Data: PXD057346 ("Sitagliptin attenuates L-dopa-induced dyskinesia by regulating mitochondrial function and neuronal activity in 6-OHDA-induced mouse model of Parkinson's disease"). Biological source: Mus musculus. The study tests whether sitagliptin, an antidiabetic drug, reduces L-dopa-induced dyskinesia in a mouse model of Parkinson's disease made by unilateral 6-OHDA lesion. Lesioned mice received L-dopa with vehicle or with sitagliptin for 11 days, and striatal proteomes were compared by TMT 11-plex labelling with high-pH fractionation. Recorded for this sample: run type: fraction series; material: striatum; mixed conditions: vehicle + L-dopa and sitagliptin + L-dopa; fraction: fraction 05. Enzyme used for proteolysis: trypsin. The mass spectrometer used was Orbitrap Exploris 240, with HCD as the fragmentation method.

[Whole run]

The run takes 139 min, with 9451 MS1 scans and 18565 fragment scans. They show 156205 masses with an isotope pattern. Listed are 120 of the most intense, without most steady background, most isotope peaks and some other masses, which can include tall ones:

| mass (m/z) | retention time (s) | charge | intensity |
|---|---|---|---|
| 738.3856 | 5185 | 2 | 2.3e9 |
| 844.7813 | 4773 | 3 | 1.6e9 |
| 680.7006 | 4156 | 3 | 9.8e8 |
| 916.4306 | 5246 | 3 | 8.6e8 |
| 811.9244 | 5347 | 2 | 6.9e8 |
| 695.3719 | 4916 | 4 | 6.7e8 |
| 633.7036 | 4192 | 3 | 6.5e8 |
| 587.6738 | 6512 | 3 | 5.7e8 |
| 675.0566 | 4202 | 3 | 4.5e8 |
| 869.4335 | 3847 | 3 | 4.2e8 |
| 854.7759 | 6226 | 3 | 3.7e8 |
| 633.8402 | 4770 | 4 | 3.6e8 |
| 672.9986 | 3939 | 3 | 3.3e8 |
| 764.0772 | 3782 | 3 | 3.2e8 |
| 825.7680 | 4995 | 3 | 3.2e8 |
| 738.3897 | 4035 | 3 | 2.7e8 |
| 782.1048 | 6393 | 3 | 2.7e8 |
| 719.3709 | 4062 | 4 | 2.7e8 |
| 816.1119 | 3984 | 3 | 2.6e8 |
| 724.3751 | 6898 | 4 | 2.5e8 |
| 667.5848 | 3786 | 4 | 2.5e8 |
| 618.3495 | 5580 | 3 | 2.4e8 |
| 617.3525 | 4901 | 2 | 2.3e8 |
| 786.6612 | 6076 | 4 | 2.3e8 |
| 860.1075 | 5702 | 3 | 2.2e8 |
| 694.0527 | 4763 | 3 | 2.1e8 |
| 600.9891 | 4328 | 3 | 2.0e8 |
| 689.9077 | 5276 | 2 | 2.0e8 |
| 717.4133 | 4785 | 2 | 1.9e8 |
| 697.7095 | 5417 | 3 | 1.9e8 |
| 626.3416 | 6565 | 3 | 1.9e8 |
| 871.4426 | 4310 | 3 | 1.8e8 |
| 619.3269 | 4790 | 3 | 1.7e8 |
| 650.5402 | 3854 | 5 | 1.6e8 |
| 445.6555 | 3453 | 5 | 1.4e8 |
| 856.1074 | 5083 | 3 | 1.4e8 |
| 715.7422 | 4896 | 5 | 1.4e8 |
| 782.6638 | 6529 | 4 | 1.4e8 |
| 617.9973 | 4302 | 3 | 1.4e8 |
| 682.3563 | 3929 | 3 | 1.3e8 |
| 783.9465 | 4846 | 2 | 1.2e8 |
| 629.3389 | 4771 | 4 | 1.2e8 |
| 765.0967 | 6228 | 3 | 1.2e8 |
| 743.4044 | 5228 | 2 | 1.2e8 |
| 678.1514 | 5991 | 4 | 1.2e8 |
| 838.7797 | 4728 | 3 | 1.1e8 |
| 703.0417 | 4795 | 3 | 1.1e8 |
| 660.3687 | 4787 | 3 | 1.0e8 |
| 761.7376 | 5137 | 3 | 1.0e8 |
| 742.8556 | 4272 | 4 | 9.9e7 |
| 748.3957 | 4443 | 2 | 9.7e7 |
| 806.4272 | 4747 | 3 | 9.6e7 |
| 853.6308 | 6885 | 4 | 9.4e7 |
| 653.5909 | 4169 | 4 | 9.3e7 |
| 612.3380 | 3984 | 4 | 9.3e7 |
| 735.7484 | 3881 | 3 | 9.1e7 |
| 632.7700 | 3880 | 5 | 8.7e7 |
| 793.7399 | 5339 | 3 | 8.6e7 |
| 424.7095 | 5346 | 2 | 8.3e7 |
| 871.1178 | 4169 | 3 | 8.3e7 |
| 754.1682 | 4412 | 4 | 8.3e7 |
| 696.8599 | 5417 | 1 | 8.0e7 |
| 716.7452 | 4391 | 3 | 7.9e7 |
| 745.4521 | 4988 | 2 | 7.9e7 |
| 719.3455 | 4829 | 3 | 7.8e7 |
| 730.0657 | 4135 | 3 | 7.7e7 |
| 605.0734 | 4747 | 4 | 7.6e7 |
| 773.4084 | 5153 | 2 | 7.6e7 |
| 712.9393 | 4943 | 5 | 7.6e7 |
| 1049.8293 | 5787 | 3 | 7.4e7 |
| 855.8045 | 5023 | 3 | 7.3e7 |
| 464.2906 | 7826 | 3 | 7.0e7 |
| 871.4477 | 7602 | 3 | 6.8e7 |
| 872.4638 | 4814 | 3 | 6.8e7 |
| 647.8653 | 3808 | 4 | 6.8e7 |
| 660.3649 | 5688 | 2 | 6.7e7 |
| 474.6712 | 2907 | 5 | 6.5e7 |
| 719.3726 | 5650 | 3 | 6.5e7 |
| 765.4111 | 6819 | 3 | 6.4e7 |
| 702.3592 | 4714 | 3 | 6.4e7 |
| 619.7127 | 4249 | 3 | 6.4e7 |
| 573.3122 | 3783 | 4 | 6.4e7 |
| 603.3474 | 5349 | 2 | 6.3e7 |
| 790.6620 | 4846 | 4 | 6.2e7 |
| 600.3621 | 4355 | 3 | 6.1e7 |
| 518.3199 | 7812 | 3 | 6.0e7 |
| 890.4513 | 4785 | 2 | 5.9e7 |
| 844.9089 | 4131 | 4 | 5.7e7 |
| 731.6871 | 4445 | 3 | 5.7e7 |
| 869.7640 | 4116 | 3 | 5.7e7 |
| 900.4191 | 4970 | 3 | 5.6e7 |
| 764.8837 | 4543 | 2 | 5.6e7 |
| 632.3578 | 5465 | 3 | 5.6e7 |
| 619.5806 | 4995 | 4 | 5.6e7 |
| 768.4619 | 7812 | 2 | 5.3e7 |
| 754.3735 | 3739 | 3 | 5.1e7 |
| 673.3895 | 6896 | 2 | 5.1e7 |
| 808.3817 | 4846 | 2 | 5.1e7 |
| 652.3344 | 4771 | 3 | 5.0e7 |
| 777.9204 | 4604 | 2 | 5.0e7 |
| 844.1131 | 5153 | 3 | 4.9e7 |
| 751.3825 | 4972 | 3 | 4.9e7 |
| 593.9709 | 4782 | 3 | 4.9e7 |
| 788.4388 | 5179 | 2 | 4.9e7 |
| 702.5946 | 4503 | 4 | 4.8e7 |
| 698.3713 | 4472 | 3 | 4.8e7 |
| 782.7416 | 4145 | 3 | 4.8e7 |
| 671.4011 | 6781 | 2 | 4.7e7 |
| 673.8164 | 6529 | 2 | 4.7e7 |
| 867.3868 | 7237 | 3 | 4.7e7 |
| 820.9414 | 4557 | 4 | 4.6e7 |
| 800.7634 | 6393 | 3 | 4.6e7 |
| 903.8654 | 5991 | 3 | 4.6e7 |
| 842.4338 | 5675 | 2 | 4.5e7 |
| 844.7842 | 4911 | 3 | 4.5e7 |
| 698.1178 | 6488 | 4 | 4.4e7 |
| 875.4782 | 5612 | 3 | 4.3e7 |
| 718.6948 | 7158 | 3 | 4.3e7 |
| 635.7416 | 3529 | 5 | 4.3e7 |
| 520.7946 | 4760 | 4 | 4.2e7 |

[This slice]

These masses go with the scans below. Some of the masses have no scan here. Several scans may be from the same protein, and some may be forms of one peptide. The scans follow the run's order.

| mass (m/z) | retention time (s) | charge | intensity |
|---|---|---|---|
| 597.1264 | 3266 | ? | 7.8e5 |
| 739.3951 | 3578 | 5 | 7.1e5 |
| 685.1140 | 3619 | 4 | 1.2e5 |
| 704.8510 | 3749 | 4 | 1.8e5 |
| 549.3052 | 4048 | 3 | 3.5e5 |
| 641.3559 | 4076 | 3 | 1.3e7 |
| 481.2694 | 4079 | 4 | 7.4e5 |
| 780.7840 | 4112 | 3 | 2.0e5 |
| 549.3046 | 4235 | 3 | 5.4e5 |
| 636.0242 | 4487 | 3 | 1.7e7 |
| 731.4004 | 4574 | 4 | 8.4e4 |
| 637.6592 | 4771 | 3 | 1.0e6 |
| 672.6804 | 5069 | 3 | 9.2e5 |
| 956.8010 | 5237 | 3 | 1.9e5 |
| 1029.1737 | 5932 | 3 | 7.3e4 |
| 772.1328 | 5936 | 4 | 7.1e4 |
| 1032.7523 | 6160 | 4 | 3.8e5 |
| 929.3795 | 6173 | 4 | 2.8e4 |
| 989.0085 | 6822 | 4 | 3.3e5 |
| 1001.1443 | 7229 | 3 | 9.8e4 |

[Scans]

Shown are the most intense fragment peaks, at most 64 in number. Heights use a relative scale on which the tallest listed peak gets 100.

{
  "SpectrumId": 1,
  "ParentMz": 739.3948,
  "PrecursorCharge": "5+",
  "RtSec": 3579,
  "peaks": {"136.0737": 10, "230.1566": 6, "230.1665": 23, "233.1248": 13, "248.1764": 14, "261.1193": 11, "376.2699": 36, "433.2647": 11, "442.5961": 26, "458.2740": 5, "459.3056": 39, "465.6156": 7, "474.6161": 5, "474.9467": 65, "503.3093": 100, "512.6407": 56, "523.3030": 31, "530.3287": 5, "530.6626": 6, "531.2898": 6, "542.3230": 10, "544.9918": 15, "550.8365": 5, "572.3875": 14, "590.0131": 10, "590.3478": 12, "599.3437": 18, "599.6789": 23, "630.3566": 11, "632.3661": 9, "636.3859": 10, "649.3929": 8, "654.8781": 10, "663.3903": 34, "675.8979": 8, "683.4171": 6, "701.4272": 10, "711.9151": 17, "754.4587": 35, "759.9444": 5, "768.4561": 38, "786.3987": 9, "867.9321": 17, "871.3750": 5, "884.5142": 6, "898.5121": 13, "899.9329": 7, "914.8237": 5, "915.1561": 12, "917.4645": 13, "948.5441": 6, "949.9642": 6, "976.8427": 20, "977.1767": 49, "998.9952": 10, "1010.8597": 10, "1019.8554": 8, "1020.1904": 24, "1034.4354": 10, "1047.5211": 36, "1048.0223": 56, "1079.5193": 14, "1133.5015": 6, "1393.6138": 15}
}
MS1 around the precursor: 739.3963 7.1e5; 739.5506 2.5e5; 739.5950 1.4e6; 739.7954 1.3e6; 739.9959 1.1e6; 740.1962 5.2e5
Interpreted peaks: 136.0737 imm Y | 230.1665 intact tag | 233.1248 int(PY-CO) | 261.1193 int(PY) | 376.2699 y1 | 442.5961 b7 3+ | 458.2740 b2 | 459.3056 y2-CH4SO | 474.9467 b8 3+ | 512.6407 b9 3+ | 523.3030 y2 | 542.3230 b5-NH3 2+ | 544.9918 b10 3+ | 550.8365 b5 2+ | 572.3875 y3-CH4SO | 599.3437 b11 3+ | 599.6789 b11 3+ M+1 | 632.3661 b12 3+ | 636.3859 y3 | 654.8781 b7-NH3 2+ | 663.3903 b7 2+ | 701.4272 y4-CH4SO | 711.9151 b8 2+ | 759.9444 b9-NH3 2+ | 768.4561 b9 2+ | 867.9321 y14-CH4SO 2+ | 898.5121 b11 2+ | 899.9329 y14 2+ | 914.8237 b20 3+ | 915.1561 b20 3+ M+1 | 976.8427 b22 3+ | 977.1767 b22 3+ M+1 | 1019.8554 b23 3+ | 1020.1904 b23 3+ M+1 | 1047.5211 y17-CH4SO 2+ | 1048.0223 y17-CH4SO 2+ M+1 | 1079.5193 y17 2+
Sequence: (+229.16)-IDREK(+229.16)PQPIPYVYGSRGPTEADELM(+15.99)K(+229.16) (very strong, 99%)
Source protein: Glucose-6-phosphate 1-dehydrogenase X (G6pdx, Q00612)

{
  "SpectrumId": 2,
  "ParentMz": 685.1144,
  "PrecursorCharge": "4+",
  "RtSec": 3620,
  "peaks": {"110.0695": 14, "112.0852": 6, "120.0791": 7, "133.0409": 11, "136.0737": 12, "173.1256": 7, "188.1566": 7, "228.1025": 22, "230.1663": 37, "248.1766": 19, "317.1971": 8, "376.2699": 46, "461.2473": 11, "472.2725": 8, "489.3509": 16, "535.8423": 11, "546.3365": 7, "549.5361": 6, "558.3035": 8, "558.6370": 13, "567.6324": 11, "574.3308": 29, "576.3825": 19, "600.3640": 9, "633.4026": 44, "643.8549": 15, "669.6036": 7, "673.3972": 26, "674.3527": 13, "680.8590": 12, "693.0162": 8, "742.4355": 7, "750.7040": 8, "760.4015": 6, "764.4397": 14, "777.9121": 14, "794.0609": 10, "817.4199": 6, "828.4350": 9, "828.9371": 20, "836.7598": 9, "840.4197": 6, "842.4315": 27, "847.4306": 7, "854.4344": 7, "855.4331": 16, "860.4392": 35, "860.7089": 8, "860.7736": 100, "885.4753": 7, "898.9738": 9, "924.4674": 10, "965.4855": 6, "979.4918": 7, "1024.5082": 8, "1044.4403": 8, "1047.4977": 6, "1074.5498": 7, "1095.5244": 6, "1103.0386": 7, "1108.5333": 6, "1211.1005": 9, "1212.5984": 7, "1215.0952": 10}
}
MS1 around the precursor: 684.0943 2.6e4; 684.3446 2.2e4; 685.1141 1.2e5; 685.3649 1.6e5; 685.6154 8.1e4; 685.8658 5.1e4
Interpreted peaks: 112.0852 imm R-NH3 | 133.0409 imm C(cam) | 230.1663 intact tag | 317.1971 b1 | 376.2699 y1 | 461.2473 b3 | 489.3509 y2 | 546.3365 a4 | 567.6324 b14 3+ | 574.3308 b4 | 576.3825 y3 | 633.4026 y4 | 643.8549 b11 2+ | 673.3972 b5 | 680.8590 parent-NH3 4+ | 764.4397 y5 | 777.9121 b13-NH3 2+ | 840.4197 y12 2+ | 842.4315 b14-NH3 2+ | 898.9738 b15-NH3 2+ | 924.4674 y6 | 1024.5082 y16-NH3 2+
Sequence: (+229.16)-SGSLVTAGRIDREELC(+57.02)MGSIK(+229.16) (very strong, 99%)
Source protein: Protocadherin gamma A12 (Pcdhga12, Q91XY7)

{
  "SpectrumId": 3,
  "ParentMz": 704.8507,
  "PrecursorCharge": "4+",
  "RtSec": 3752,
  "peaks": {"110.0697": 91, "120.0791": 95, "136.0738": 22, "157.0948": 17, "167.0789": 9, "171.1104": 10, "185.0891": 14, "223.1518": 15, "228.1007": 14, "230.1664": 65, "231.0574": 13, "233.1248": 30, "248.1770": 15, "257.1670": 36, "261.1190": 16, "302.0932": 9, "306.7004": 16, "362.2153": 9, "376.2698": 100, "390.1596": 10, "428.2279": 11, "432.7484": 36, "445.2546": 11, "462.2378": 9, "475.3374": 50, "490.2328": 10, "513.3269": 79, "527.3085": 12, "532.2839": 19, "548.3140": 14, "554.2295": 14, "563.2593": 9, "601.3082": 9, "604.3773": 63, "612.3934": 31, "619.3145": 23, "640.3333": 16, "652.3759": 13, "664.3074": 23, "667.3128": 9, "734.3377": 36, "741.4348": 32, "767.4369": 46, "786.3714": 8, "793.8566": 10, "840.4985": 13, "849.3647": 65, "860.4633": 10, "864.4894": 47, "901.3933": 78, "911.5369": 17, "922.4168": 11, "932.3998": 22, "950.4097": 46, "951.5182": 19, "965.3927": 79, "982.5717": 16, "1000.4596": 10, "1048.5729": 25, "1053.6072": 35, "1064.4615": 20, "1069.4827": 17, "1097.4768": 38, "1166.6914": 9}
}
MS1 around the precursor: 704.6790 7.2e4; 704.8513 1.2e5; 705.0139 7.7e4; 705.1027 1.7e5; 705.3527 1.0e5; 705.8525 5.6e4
Interpreted peaks: 110.0697 imm H | 120.0791 imm F | 171.1104 int(AV) | 230.1664 intact tag | 231.0574 int(N(+0.98)D) | 257.1670 y2 2+ | 306.7004 y3 2+ | 362.2153 y4-H2O 2+ | 376.2698 y1 | 428.2279 b2-NH3 | 445.2546 b2 | 513.3269 y2 | 527.3085 y8 2+ | 532.2839 b3 | 554.2295 int(PTAM(+15.99)H) | 601.3082 b4-H2O | 612.3934 y3 | 619.3145 b4 | 652.3759 y10 2+ | 667.3128 int(PTAM(+15.99)HI) | 734.3377 b5 | 741.4348 y4 | 840.4985 y5 | 849.3647 b6 | 860.4633 y14 2+ | 911.5369 y6 | 922.4168 a7 | 932.3998 b7-H2O | 950.4097 b7 | 982.5717 y7 | 1053.6072 y8 | 1069.4827 a8 | 1097.4768 b8 | 1166.6914 y9
Sequence: (+229.16)-SQSSN(+0.98)DTFPTAM(+15.99)HIAAAVEVHK(+229.16) (strong, 95%)
Source protein: Fumarate hydratase, mitochondrial (Fh, P97807)

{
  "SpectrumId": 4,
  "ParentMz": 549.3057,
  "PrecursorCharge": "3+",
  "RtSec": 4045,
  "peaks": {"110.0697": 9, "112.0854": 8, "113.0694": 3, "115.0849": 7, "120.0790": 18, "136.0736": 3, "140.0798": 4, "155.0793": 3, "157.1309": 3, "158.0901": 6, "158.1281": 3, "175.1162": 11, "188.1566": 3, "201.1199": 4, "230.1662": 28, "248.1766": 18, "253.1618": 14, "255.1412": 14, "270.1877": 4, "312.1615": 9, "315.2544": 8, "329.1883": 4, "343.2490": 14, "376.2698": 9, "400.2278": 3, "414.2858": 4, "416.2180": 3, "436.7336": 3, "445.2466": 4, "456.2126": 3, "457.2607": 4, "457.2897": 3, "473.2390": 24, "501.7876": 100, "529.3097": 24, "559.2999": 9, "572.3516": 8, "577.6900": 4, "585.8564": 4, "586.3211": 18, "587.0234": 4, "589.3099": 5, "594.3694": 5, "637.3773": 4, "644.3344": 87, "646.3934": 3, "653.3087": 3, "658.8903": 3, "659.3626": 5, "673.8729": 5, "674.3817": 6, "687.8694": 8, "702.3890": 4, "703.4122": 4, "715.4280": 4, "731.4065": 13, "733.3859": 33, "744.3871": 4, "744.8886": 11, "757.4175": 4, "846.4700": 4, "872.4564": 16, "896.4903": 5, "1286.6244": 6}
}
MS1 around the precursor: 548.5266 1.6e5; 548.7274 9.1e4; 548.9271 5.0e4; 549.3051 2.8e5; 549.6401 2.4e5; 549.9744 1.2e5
Interpreted peaks: 112.0854 imm R-NH3 | 120.0790 imm F | 155.0793 int(GP) | 158.0901 y1-NH3 | 175.1162 y1 | 230.1662 intact tag | 255.1412 y2-NH3 | 270.1877 int(IR) | 312.1615 y3-NH3 | 315.2544 a1 | 329.1883 y3 | 343.2490 b1 | 414.2858 b2 | 416.2180 y4 | 436.7336 y8-NH3 2+ | 445.2466 y8 2+ | 456.2126 y5-NH3 | 457.2607 b6 2+ | 473.2390 y5 | 501.7876 y9 2+ | 529.3097 b3 | 559.2999 y10 2+ | 586.3211 y6 | 644.3344 b4 | 659.3626 b10 2+ | 687.8694 b11 2+ | 733.3859 y7 | 757.4175 b5 | 872.4564 y8-NH3 | 896.4903 b6-NH3 | 1286.6244 y12-NH3
Sequence: (+229.16)-IAN(+0.98)DIRFLGSGPR (very strong, 99%)
Source protein: Fumarate hydratase, mitochondrial (Fh, P97807)

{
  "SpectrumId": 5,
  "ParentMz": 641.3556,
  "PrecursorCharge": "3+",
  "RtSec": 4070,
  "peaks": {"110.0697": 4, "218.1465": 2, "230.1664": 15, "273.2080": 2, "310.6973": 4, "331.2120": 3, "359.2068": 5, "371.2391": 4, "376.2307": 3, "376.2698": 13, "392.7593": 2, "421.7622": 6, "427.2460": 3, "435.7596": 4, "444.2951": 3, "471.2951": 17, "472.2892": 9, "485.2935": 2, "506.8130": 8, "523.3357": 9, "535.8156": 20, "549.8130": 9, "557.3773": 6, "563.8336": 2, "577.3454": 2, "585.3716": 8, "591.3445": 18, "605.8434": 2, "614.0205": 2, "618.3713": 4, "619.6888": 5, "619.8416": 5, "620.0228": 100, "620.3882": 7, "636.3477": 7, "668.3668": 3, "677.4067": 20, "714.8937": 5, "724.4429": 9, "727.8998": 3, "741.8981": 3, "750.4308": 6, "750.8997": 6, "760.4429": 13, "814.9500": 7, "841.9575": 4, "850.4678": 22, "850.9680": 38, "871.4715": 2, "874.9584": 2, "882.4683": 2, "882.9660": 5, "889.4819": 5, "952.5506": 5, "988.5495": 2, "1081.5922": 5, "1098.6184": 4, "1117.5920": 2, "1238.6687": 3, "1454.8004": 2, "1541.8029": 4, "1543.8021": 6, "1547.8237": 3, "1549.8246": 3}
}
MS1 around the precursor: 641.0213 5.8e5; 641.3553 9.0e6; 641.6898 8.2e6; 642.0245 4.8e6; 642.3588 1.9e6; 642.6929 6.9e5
Interpreted peaks: 230.1664 intact tag | 310.6973 y3 2+ | 331.2120 a1 | 359.2068 b1 | 371.2391 b4 2+ | 376.2698 y1 | 427.2460 b5-NH3 2+ | 435.7596 b5 2+ | 444.2951 a2 | 472.2892 b2 | 485.2935 b6 2+ | 523.3357 y2 | 549.8130 b7 2+ | 557.3773 a3 | 585.3716 b3 | 620.0228 parent-CH4SO 3+ | 620.3882 y3 | 677.4067 y4 | 724.4429 b4-NH3 | 760.4429 y5-CH4SO | 889.4819 y6-CH4SO | 952.5506 b6-NH3 | 988.5495 y7-CH4SO | 1081.5922 b7-NH3 | 1098.6184 b7 | 1117.5920 y8-CH4SO | 1238.6687 b9-CH4SO
Sequence: (+229.16)-ELIREVEM(+15.99)GPFK(+229.16) (very strong, 99%)
Source protein: Cullin-associated NEDD8-dissociated protein 1 (Cand1, Q6ZQ38)

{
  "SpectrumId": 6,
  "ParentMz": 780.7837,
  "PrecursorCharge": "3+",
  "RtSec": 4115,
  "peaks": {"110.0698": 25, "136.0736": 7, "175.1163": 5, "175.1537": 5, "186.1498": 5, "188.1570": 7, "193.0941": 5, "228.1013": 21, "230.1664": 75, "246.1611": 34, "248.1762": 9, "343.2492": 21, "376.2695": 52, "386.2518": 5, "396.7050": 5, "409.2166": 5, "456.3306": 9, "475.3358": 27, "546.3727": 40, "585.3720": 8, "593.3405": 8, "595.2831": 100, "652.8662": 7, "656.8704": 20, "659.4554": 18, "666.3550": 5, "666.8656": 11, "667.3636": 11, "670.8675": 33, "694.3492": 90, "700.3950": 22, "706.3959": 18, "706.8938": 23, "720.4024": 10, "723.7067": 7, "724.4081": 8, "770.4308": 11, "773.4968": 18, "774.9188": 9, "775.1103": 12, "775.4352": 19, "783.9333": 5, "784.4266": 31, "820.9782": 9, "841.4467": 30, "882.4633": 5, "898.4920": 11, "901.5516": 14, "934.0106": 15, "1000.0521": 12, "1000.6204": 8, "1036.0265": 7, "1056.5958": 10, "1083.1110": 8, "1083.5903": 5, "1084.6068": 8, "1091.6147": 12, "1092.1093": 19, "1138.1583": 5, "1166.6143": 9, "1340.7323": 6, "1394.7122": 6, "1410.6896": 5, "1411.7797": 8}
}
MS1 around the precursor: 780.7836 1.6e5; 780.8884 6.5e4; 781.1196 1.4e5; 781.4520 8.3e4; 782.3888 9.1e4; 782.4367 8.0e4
Interpreted peaks: 230.1664 intact tag | 343.2492 b1 | 376.2695 y1 | 456.3306 b2 | 475.3358 y2 | 546.3727 y3 | 585.3720 b3 | 659.4554 y4 | 670.8675 b8 2+ | 700.3950 b4 | 720.4024 b9 2+ | 773.4968 y5 | 775.1103 parent-NH3 3+ | 784.4266 b10 2+ | 820.9782 y11 2+ | 841.4467 b11 2+ | 901.5516 y6 | 934.0106 y13-H2O 2+ | 1000.6204 y7 | 1340.7323 b8
Sequence: (+229.16)-LLEDK(+229.16)N(-17.03)GEVQNLAVK(+229.16) (moderate, 70%)
Source protein: Cullin-associated NEDD8-dissociated protein 1 (Cand1, Q6ZQ38), if the peptide is right

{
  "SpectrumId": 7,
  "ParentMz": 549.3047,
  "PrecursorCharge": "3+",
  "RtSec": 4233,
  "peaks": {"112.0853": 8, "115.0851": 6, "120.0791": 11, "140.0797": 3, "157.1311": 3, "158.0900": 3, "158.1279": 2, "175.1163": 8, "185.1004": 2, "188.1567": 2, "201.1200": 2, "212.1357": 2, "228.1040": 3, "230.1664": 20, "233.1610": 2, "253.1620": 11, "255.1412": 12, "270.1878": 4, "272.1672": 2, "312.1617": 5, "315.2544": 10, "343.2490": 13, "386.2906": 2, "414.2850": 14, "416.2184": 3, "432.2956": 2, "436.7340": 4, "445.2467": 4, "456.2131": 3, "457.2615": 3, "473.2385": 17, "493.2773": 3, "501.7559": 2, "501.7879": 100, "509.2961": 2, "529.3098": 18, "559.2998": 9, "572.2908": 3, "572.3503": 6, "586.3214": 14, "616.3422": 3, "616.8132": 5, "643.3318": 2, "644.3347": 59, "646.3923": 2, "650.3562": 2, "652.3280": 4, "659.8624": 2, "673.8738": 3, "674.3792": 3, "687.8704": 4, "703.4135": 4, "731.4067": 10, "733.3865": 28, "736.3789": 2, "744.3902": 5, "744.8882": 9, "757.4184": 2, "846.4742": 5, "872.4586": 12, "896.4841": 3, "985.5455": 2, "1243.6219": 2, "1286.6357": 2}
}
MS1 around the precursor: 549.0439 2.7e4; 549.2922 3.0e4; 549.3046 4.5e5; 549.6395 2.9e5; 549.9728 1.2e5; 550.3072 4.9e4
Same precursor as scan 4, but 3 min later. The peaks in common include that scan's y1, y4, y5, y6, y7, y8 2+, y9 2+ and y10 2+.
Interpreted peaks: 112.0853 imm R-NH3 | 120.0791 imm F | 158.0900 y1-NH3 | 175.1163 y1 | 230.1664 intact tag | 255.1412 y2-NH3 | 270.1878 int(IR) | 272.1672 y2 | 312.1617 y3-NH3 | 315.2544 a1 | 343.2490 b1 | 386.2906 a2 | 414.2850 b2 | 416.2184 y4 | 436.7340 y8-NH3 2+ | 445.2467 y8 2+ | 456.2131 y5-NH3 | 457.2615 b6 2+ | 473.2385 y5 | 493.2773 y9-NH3 2+ | 501.7879 y9 2+ | 529.3098 b3 | 559.2998 y10 2+ | 586.3214 y6 | 616.3422 a4 | 616.8132 y11 2+ | 643.3318 y12-H2O 2+ | 644.3347 b4 | 650.3562 b10-H2O 2+ | 652.3280 y12 2+ | 687.8704 b11 2+ | 733.3865 y7 | 757.4184 b5 | 872.4586 y8-NH3 | 896.4841 b6-NH3 | 985.5455 y9-NH3 | 1286.6357 y12-NH3
Sequence: (+229.16)-IAN(+0.98)DIRFLGSGPR (very strong, 99%)
Source protein: Fumarate hydratase, mitochondrial (Fh, P97807)

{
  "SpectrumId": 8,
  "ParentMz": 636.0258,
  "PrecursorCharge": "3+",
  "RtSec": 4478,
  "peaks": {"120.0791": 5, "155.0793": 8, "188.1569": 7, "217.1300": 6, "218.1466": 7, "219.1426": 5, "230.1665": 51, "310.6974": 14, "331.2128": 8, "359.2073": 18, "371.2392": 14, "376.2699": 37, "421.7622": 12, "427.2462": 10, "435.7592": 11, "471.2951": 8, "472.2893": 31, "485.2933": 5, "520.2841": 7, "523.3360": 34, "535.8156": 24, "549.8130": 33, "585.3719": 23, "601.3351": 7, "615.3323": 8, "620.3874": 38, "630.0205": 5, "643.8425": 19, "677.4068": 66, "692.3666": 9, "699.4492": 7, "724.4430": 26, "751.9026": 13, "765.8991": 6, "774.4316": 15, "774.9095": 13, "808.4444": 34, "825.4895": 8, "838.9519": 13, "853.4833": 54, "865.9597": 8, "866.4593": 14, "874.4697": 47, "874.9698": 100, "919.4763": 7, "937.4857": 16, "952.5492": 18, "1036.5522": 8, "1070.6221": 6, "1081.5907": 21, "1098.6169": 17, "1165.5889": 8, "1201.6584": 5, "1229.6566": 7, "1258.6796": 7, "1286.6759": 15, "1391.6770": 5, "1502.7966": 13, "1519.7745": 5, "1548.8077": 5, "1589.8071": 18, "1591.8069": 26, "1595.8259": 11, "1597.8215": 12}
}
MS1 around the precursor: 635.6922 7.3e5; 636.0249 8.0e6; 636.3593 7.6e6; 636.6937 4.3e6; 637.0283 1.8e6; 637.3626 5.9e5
Relative to scan 5, the neutral mass is about 15.99 Da lighter. Shared peaks include scan 5's b6 2+, b7, b7 2+, y1, y2, y3, y3 2+ and y4.
Interpreted peaks: 120.0791 imm F | 155.0793 int(GP) | 230.1665 intact tag | 310.6974 y3 2+ | 331.2128 a1 | 359.2073 b1 | 371.2392 b4 2+ | 376.2699 y1 | 427.2462 b5-NH3 2+ | 435.7592 b5 2+ | 472.2893 b2 | 485.2933 b6 2+ | 523.3360 y2 | 549.8130 b7 2+ | 585.3719 b3 | 615.3323 b8 2+ | 620.3874 y3 | 630.0205 parent-H2O 3+ | 643.8425 b9 2+ | 677.4068 y4 | 692.3666 b10 2+ | 724.4430 b4-NH3 | 765.8991 b11 2+ | 774.4316 y11 2+ | 808.4444 y5 | 853.4833 b5-NH3 | 919.4763 y6-H2O | 937.4857 y6 | 952.5492 b6-NH3 | 1036.5522 y7 | 1070.6221 a7 | 1081.5907 b7-NH3 | 1098.6169 b7 | 1165.5889 y8 | 1201.6584 a8 | 1229.6566 b8 | 1258.6796 a9 | 1286.6759 b9
Sequence: (+229.16)-ELIREVEMGPFK(+229.16) (very strong, 99%)
Source protein: Cullin-associated NEDD8-dissociated protein 1 (Cand1, Q6ZQ38)

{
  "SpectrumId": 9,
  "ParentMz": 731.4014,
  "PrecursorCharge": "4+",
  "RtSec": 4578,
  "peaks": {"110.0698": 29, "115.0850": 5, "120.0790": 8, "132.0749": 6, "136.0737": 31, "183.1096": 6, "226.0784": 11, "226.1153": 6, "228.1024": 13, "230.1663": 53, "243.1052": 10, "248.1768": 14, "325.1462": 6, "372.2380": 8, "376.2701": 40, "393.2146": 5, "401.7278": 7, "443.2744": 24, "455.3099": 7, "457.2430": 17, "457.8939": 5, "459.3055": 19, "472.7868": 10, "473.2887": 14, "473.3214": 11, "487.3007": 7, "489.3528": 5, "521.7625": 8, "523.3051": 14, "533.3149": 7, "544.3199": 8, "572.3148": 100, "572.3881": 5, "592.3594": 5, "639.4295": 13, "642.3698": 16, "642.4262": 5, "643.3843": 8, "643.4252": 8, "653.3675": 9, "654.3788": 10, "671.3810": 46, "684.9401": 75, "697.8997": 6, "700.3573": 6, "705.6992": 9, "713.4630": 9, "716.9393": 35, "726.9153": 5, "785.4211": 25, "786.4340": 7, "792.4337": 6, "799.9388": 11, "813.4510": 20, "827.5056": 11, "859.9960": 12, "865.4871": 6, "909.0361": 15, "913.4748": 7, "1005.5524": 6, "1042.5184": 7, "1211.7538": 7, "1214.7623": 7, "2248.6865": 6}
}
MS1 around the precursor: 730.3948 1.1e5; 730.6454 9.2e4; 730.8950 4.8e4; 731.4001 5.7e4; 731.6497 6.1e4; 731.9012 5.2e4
Interpreted peaks: 136.0737 imm Y | 230.1663 intact tag | 372.2380 b2 | 376.2701 y1 | 443.2744 b3 | 459.3055 y2-CH4SO | 523.3051 y2 | 544.3199 a4 | 572.3148 b4 | 572.3881 y3-CH4SO | 639.4295 int(PK(+229.16)IA) | 643.3843 a5 | 643.4252 y4-CH4SO | 653.3675 b5-H2O | 671.3810 b5 | 684.9401 y9-CH4SO 2+ | 716.9393 y9 2+ | 785.4211 b6 | 865.4871 y6 | 913.4748 b7 | 1005.5524 y14 2+ | 1042.5184 b8
Sequence: (+229.16)-AAAEVNQEYGLDPK(+229.16)IASAIM(+15.99)K(+229.16) (very strong, 99%)
Source protein: Fumarate hydratase, mitochondrial (Fh, P97807)

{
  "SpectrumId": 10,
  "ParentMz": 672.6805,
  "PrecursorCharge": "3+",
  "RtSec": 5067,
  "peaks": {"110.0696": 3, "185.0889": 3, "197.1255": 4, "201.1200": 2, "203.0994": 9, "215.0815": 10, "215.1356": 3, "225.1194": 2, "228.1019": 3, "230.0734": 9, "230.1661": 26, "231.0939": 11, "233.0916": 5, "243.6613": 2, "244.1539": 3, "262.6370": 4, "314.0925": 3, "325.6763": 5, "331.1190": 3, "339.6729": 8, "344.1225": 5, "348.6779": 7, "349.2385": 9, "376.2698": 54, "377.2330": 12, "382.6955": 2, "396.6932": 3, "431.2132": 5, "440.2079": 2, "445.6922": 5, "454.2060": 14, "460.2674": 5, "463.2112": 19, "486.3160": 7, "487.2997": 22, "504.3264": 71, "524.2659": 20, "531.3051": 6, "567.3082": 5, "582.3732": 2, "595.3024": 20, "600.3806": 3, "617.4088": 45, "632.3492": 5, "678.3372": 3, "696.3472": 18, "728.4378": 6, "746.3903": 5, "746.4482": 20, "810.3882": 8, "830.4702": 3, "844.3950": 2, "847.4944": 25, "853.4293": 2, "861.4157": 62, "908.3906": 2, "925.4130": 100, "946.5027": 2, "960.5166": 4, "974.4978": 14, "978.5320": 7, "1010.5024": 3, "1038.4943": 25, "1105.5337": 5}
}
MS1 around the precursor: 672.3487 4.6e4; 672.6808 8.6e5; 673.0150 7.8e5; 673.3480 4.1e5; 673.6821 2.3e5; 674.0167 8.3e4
Interpreted peaks: 203.0994 int(TE-CO) | 215.0815 int(MT-H2O) | 230.0734 int(ND) | 230.1661 intact tag | 231.0939 int(TE) | 233.0916 int(MT) | 244.1539 y2-NH3 2+ | 331.1190 int(TND) | 349.2385 a1 | 376.2698 y1 | 377.2330 b1 | 460.2674 b2-CH4SO | 486.3160 y2-H2O | 487.2997 y2-NH3 | 504.3264 y2 | 524.2659 b2 | 531.3051 b3-CH4SO | 567.3082 a3 | 595.3024 b3 | 600.3806 y3-NH3 | 617.4088 y3 | 632.3492 b4-CH4SO | 678.3372 b4-H2O | 696.3472 b4 | 728.4378 y4-H2O | 746.3903 b5-CH4SO | 746.4482 y4 | 810.3882 b5 | 830.4702 y5-NH3 | 847.4944 y5 | 861.4157 b6-CH4SO | 908.3906 b6-NH3 | 925.4130 b6 | 960.5166 y6-H2O | 974.4978 b7-CH4SO | 978.5320 y6 | 1010.5024 a7 | 1038.4943 b7 | 1105.5337 b8-CH4SO
Sequence: (+229.16)-FM(+15.99)ATNDLMTELQK(+229.16) (very strong, 99%)
Source protein: Cullin-associated NEDD8-dissociated protein 1 (Cand1, Q6ZQ38)

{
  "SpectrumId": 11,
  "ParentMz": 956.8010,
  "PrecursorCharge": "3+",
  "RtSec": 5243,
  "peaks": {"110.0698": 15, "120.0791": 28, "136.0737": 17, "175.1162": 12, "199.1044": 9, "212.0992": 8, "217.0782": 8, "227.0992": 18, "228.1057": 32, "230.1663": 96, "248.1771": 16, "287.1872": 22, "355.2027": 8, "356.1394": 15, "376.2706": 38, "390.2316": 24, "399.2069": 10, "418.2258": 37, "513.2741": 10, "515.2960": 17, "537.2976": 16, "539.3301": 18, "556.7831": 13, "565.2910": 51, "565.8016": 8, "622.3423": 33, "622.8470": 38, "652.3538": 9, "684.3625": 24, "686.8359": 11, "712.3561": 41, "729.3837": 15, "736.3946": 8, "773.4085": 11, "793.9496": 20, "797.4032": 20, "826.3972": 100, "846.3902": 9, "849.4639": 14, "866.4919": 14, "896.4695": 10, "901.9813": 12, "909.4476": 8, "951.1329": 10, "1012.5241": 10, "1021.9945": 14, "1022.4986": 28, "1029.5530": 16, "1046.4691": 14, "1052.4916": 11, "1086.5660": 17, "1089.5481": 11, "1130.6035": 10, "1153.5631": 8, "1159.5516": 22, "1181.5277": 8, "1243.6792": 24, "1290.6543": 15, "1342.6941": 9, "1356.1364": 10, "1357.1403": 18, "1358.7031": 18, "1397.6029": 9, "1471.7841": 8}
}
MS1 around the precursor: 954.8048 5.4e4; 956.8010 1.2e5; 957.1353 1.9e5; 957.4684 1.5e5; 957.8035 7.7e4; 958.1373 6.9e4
Interpreted peaks: 120.0791 imm F | 136.0737 imm Y | 199.1044 int(PE-CO) | 212.0992 int(NP) | 217.0782 int(ES) | 227.0992 int(PE) | 230.1663 intact tag | 287.1872 b1 | 356.1394 int(PEE) | 376.2706 y1 | 390.2316 a2 | 418.2258 b2 | 537.2976 a3 | 539.3301 y2 | 565.2910 b3 | 565.8016 y7 2+ | 622.3423 y8 2+ | 622.8470 y8 2+ M+1 | 684.3625 a4 | 712.3561 b4 | 736.3946 y10 2+ | 826.3972 b5 | 849.4639 y5-NH3 | 866.4919 y5 | 1012.5241 y6-NH3 | 1021.9945 y15 2+ | 1022.4986 y15 2+ M+1 | 1029.5530 y6 | 1052.4916 b7 | 1130.6035 y7 | 1181.5277 b8 | 1243.6792 y8 | 1358.7031 y9 | 1397.6029 b10 | 1471.7841 y10
Sequence: (+229.16)-GMFFNPEESELDLTYGNRYK(+229.16) (very strong, 99%)
Source protein: Glucose-6-phosphate 1-dehydrogenase X (G6pdx, Q00612)

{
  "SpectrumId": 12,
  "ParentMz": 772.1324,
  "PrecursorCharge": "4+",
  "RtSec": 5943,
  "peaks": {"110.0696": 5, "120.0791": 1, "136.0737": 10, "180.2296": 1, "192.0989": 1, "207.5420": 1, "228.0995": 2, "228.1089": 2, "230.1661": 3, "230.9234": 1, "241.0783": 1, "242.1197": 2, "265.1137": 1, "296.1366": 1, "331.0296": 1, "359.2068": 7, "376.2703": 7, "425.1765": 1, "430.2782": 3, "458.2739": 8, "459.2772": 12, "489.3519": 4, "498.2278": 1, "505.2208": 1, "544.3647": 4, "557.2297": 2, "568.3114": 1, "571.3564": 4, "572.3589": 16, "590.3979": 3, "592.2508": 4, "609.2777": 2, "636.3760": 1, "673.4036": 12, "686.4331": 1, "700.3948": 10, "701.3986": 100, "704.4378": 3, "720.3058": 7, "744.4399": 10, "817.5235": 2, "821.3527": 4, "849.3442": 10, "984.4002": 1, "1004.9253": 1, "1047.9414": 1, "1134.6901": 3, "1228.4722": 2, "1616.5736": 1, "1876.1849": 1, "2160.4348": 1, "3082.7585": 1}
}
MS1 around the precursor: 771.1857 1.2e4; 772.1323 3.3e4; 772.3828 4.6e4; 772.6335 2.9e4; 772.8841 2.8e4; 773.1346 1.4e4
Interpreted peaks: 110.0696 imm H | 120.0791 imm F | 136.0737 imm Y | 230.1661 intact tag | 376.2703 y1 | 489.3519 y2 | 505.2208 b2 | 590.3979 y3 | 592.2508 b3 | 636.3760 y9 2+ | 686.4331 y4-H2O | 704.4378 y4 | 720.3058 b4 | 817.5235 y5 | 821.3527 a5 | 849.3442 b5 | 1004.9253 b16 2+ | 1134.6901 y8 | 1228.4722 b8
Sequence: (+229.16)-DC(+57.02)SQEYTDSTGIDLHGFLINTLK(+229.16) (very strong, 99%)
Source protein: cAMP-regulated phosphoprotein 21 (Arpp21, Q9DCB4)

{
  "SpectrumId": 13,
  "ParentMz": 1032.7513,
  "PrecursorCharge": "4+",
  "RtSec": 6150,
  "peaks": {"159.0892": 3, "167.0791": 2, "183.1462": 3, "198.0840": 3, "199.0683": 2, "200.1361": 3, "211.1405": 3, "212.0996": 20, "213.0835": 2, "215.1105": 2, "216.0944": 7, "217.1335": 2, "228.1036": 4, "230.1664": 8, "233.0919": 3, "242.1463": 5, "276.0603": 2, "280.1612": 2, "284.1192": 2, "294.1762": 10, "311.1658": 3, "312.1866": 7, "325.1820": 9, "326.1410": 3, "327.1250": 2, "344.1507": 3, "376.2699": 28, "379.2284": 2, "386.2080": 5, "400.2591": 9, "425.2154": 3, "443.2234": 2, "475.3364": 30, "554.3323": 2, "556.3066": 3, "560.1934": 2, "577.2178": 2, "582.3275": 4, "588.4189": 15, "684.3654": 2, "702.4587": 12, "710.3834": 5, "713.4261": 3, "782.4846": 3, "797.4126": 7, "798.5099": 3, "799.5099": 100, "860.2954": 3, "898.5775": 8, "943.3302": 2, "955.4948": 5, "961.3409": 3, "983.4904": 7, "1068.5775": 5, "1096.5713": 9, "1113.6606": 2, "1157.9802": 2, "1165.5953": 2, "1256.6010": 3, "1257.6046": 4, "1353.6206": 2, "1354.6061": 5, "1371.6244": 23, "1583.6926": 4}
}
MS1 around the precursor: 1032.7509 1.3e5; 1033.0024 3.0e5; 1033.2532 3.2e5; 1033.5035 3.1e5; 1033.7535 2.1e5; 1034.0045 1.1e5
Interpreted peaks: 159.0892 imm W | 183.1462 int(PL-CO) | 198.0840 int(QS-H2O) | 211.1405 int(PL) | 212.0996 b2-H2O | 213.0835 b2-NH3 | 216.0944 int(QS) | 230.1664 intact tag | 233.0919 int(TM) | 242.1463 int(LQ) | 276.0603 int(C(+57.02)D) | 284.1192 int(PDA) | 294.1762 int(TPL-H2O) | 311.1658 int(VPN) | 312.1866 int(TPL) | 325.1820 int(PVQ) | 326.1410 int(QSQ-H2O) | 344.1507 int(QSQ) | 376.2699 y1 | 386.2080 b3 | 400.2591 y5 2+ | 443.2234 int(PLTM) | 475.3364 y2 | 554.3323 a5 | 556.3066 int(PLTML) | 560.1934 int(PDAM(+15.99)E) | 582.3275 b5 | 588.4189 y3 | 684.3654 int(PLTMLQ) | 702.4587 y4 | 710.3834 b6 | 782.4846 y5-NH3 | 797.4126 b7 | 799.5099 y5 | 898.5775 y6 | 955.4948 a8 | 983.4904 b8 | 1068.5775 a9 | 1096.5713 b9 | 1113.6606 y8 | 1157.9802 b20-NH3 2+ | 1256.6010 b10 | 1257.6046 b10 M+1 | 1353.6206 b11-H2O | 1354.6061 b11-NH3 | 1371.6244 b11 | 1583.6926 b13
Sequence: QTRPVQSWLC(+57.02)DPDAM(+15.99)EQGDTPLTMLQSQVPNIVK(+229.16) (weak, 50%); alternatively QTRPVQSWLC(+57.02)DPDAMEQGDTPLTM(+15.99)LQSQVPNIVK(+229.16) (weak, 40%)
Source protein: Cullin-associated NEDD8-dissociated protein 1 (Cand1, Q6ZQ38)

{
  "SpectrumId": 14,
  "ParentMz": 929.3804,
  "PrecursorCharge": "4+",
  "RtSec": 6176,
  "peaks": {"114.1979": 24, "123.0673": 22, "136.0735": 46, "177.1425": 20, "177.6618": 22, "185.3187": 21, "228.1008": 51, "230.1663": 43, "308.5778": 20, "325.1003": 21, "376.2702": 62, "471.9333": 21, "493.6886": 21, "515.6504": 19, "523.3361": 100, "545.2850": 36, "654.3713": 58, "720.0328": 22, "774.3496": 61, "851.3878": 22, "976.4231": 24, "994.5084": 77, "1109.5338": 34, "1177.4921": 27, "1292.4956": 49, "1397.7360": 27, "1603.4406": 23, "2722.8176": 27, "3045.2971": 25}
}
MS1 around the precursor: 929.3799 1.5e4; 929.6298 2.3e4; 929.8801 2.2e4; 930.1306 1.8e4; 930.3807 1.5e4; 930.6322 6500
Interpreted peaks: 136.0735 imm Y | 230.1663 intact tag | 376.2702 y1 | 523.3361 y2 | 545.2850 b2 | 654.3713 y3 | 774.3496 b5 | 994.5084 y6 | 1109.5338 y7 | 1292.4956 b10
Sequence: (+229.16)-WEGGDSNSDDYDLESDM(+15.99)SNGWDPNEMFK(+229.16) (strong, 90%)
Source protein: Ataxin-2-like protein (Atxn2l, Q7TQH0)

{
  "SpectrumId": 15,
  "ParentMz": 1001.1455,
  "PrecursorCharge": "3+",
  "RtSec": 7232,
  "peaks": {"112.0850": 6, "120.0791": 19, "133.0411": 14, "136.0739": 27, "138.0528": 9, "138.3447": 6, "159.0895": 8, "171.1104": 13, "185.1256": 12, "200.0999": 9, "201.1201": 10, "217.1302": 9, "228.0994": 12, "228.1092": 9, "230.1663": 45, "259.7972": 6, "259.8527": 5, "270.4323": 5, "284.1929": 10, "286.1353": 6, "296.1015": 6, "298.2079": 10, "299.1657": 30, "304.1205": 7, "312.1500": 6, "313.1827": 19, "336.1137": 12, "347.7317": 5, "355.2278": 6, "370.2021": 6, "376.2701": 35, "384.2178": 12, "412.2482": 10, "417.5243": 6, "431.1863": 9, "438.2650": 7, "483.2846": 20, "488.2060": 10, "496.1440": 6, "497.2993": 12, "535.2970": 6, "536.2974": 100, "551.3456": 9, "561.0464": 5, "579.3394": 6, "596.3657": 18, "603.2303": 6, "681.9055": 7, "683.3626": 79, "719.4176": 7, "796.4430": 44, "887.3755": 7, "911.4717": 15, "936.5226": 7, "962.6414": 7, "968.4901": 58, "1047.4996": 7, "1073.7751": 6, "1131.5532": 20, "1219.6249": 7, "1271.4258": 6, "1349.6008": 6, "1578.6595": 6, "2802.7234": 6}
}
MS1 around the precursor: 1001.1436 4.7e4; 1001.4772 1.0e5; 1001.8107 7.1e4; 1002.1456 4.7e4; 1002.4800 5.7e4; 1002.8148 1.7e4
Interpreted peaks: 120.0791 imm F | 133.0411 imm C(cam) | 136.0739 imm Y | 171.1104 b2 | 185.1256 int(LA) | 200.0999 int(AQ) | 230.1663 intact tag | 286.1353 int(LDG) | 298.2079 int(LAL) | 299.1657 b3 | 313.1827 int(AQL) | 336.1137 int(YGD) | 376.2701 y1 | 384.2178 int(AQLA) | 412.2482 b4 | 431.1863 int(PFAD) | 483.2846 b5 | 496.1440 int(C(+57.02)YGD) | 536.2974 y2 | 579.3394 b6-NH3 | 596.3657 b6 | 683.3626 y3 | 796.4430 y4 | 911.4717 y5 | 968.4901 y6 | 1131.5532 y7
Sequence: VAQLALLDGPFADLGDGGC(+57.02)YGDLFC(+57.02)K(+229.16) (strong, 90%)
Source protein: Calcium-activated potassium channel subunit alpha-1 (Kcnma1, Q08460)

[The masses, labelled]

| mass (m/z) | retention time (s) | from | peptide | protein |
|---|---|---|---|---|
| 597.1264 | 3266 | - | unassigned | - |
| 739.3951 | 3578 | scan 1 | (+229.16)-IDREK(+229.16)PQPIPYVYGSRGPTEADELM(+15.99)K(+229.16) | G6pdx |
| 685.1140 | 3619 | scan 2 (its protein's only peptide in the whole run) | (+229.16)-SGSLVTAGRIDREELC(+57.02)MGSIK(+229.16) | Pcdhga12 (rests on one peptide) |
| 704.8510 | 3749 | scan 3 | (+229.16)-SQSSN(+0.98)DTFPTAM(+15.99)HIAAAVEVHK(+229.16) | Fh |
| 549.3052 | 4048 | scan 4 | (+229.16)-IAN(+0.98)DIRFLGSGPR | Fh |
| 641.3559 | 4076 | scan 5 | (+229.16)-ELIREVEM(+15.99)GPFK(+229.16) | Cand1 |
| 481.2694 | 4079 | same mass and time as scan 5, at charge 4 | (+229.16)-ELIREVEM(+15.99)GPFK(+229.16) | Cand1 |
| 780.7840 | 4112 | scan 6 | (+229.16)-LLEDK(+229.16)N(-17.03)GEVQNLAVK(+229.16) (uncertain) | Cand1, if the peptide is right |
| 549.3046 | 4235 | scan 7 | (+229.16)-IAN(+0.98)DIRFLGSGPR | Fh |
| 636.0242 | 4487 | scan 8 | (+229.16)-ELIREVEMGPFK(+229.16) | Cand1 |
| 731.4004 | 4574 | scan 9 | (+229.16)-AAAEVNQEYGLDPK(+229.16)IASAIM(+15.99)K(+229.16) | Fh |
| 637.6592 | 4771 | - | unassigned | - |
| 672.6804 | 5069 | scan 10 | (+229.16)-FM(+15.99)ATNDLMTELQK(+229.16) | Cand1 |
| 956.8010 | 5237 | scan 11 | (+229.16)-GMFFNPEESELDLTYGNRYK(+229.16) | G6pdx |
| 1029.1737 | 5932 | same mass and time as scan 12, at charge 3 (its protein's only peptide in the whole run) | (+229.16)-DC(+57.02)SQEYTDSTGIDLHGFLINTLK(+229.16) | Arpp21 (rests on one peptide) |
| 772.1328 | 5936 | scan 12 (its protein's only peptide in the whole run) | (+229.16)-DC(+57.02)SQEYTDSTGIDLHGFLINTLK(+229.16) | Arpp21 (rests on one peptide) |
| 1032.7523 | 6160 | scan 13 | QTRPVQSWLC(+57.02)DPDAM(+15.99)EQGDTPLTMLQSQVPNIVK(+229.16) (site uncertain) | Cand1 |
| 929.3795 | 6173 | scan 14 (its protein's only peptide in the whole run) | (+229.16)-WEGGDSNSDDYDLESDM(+15.99)SNGWDPNEMFK(+229.16) | Atxn2l (rests on one peptide) |
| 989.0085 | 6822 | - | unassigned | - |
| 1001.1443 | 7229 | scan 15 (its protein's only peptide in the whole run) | VAQLALLDGPFADLGDGGC(+57.02)YGDLFC(+57.02)K(+229.16) | Kcnma1 (rests on one peptide) |

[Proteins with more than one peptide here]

- Scans 1 and 11: 2 peptides of Glucose-6-phosphate 1-dehydrogenase X (G6pdx, Q00612). These scans cover residues 410-429 and 472-497 of its 515 residues.
- Scans 3, 4, 7 and 9: 3 peptides of Fumarate hydratase, mitochondrial (Fh, P97807). These scans cover residues 99-119, 181-202 and 335-347 of its 507 residues.
- Scans 5, 8, 10 and 13: 3 peptides of Cullin-associated NEDD8-dissociated protein 1 (Cand1, Q6ZQ38). These scans cover residues 24-36, 404-437 and 1061-1072 of its 1230 residues. Scan 6 may belong here too.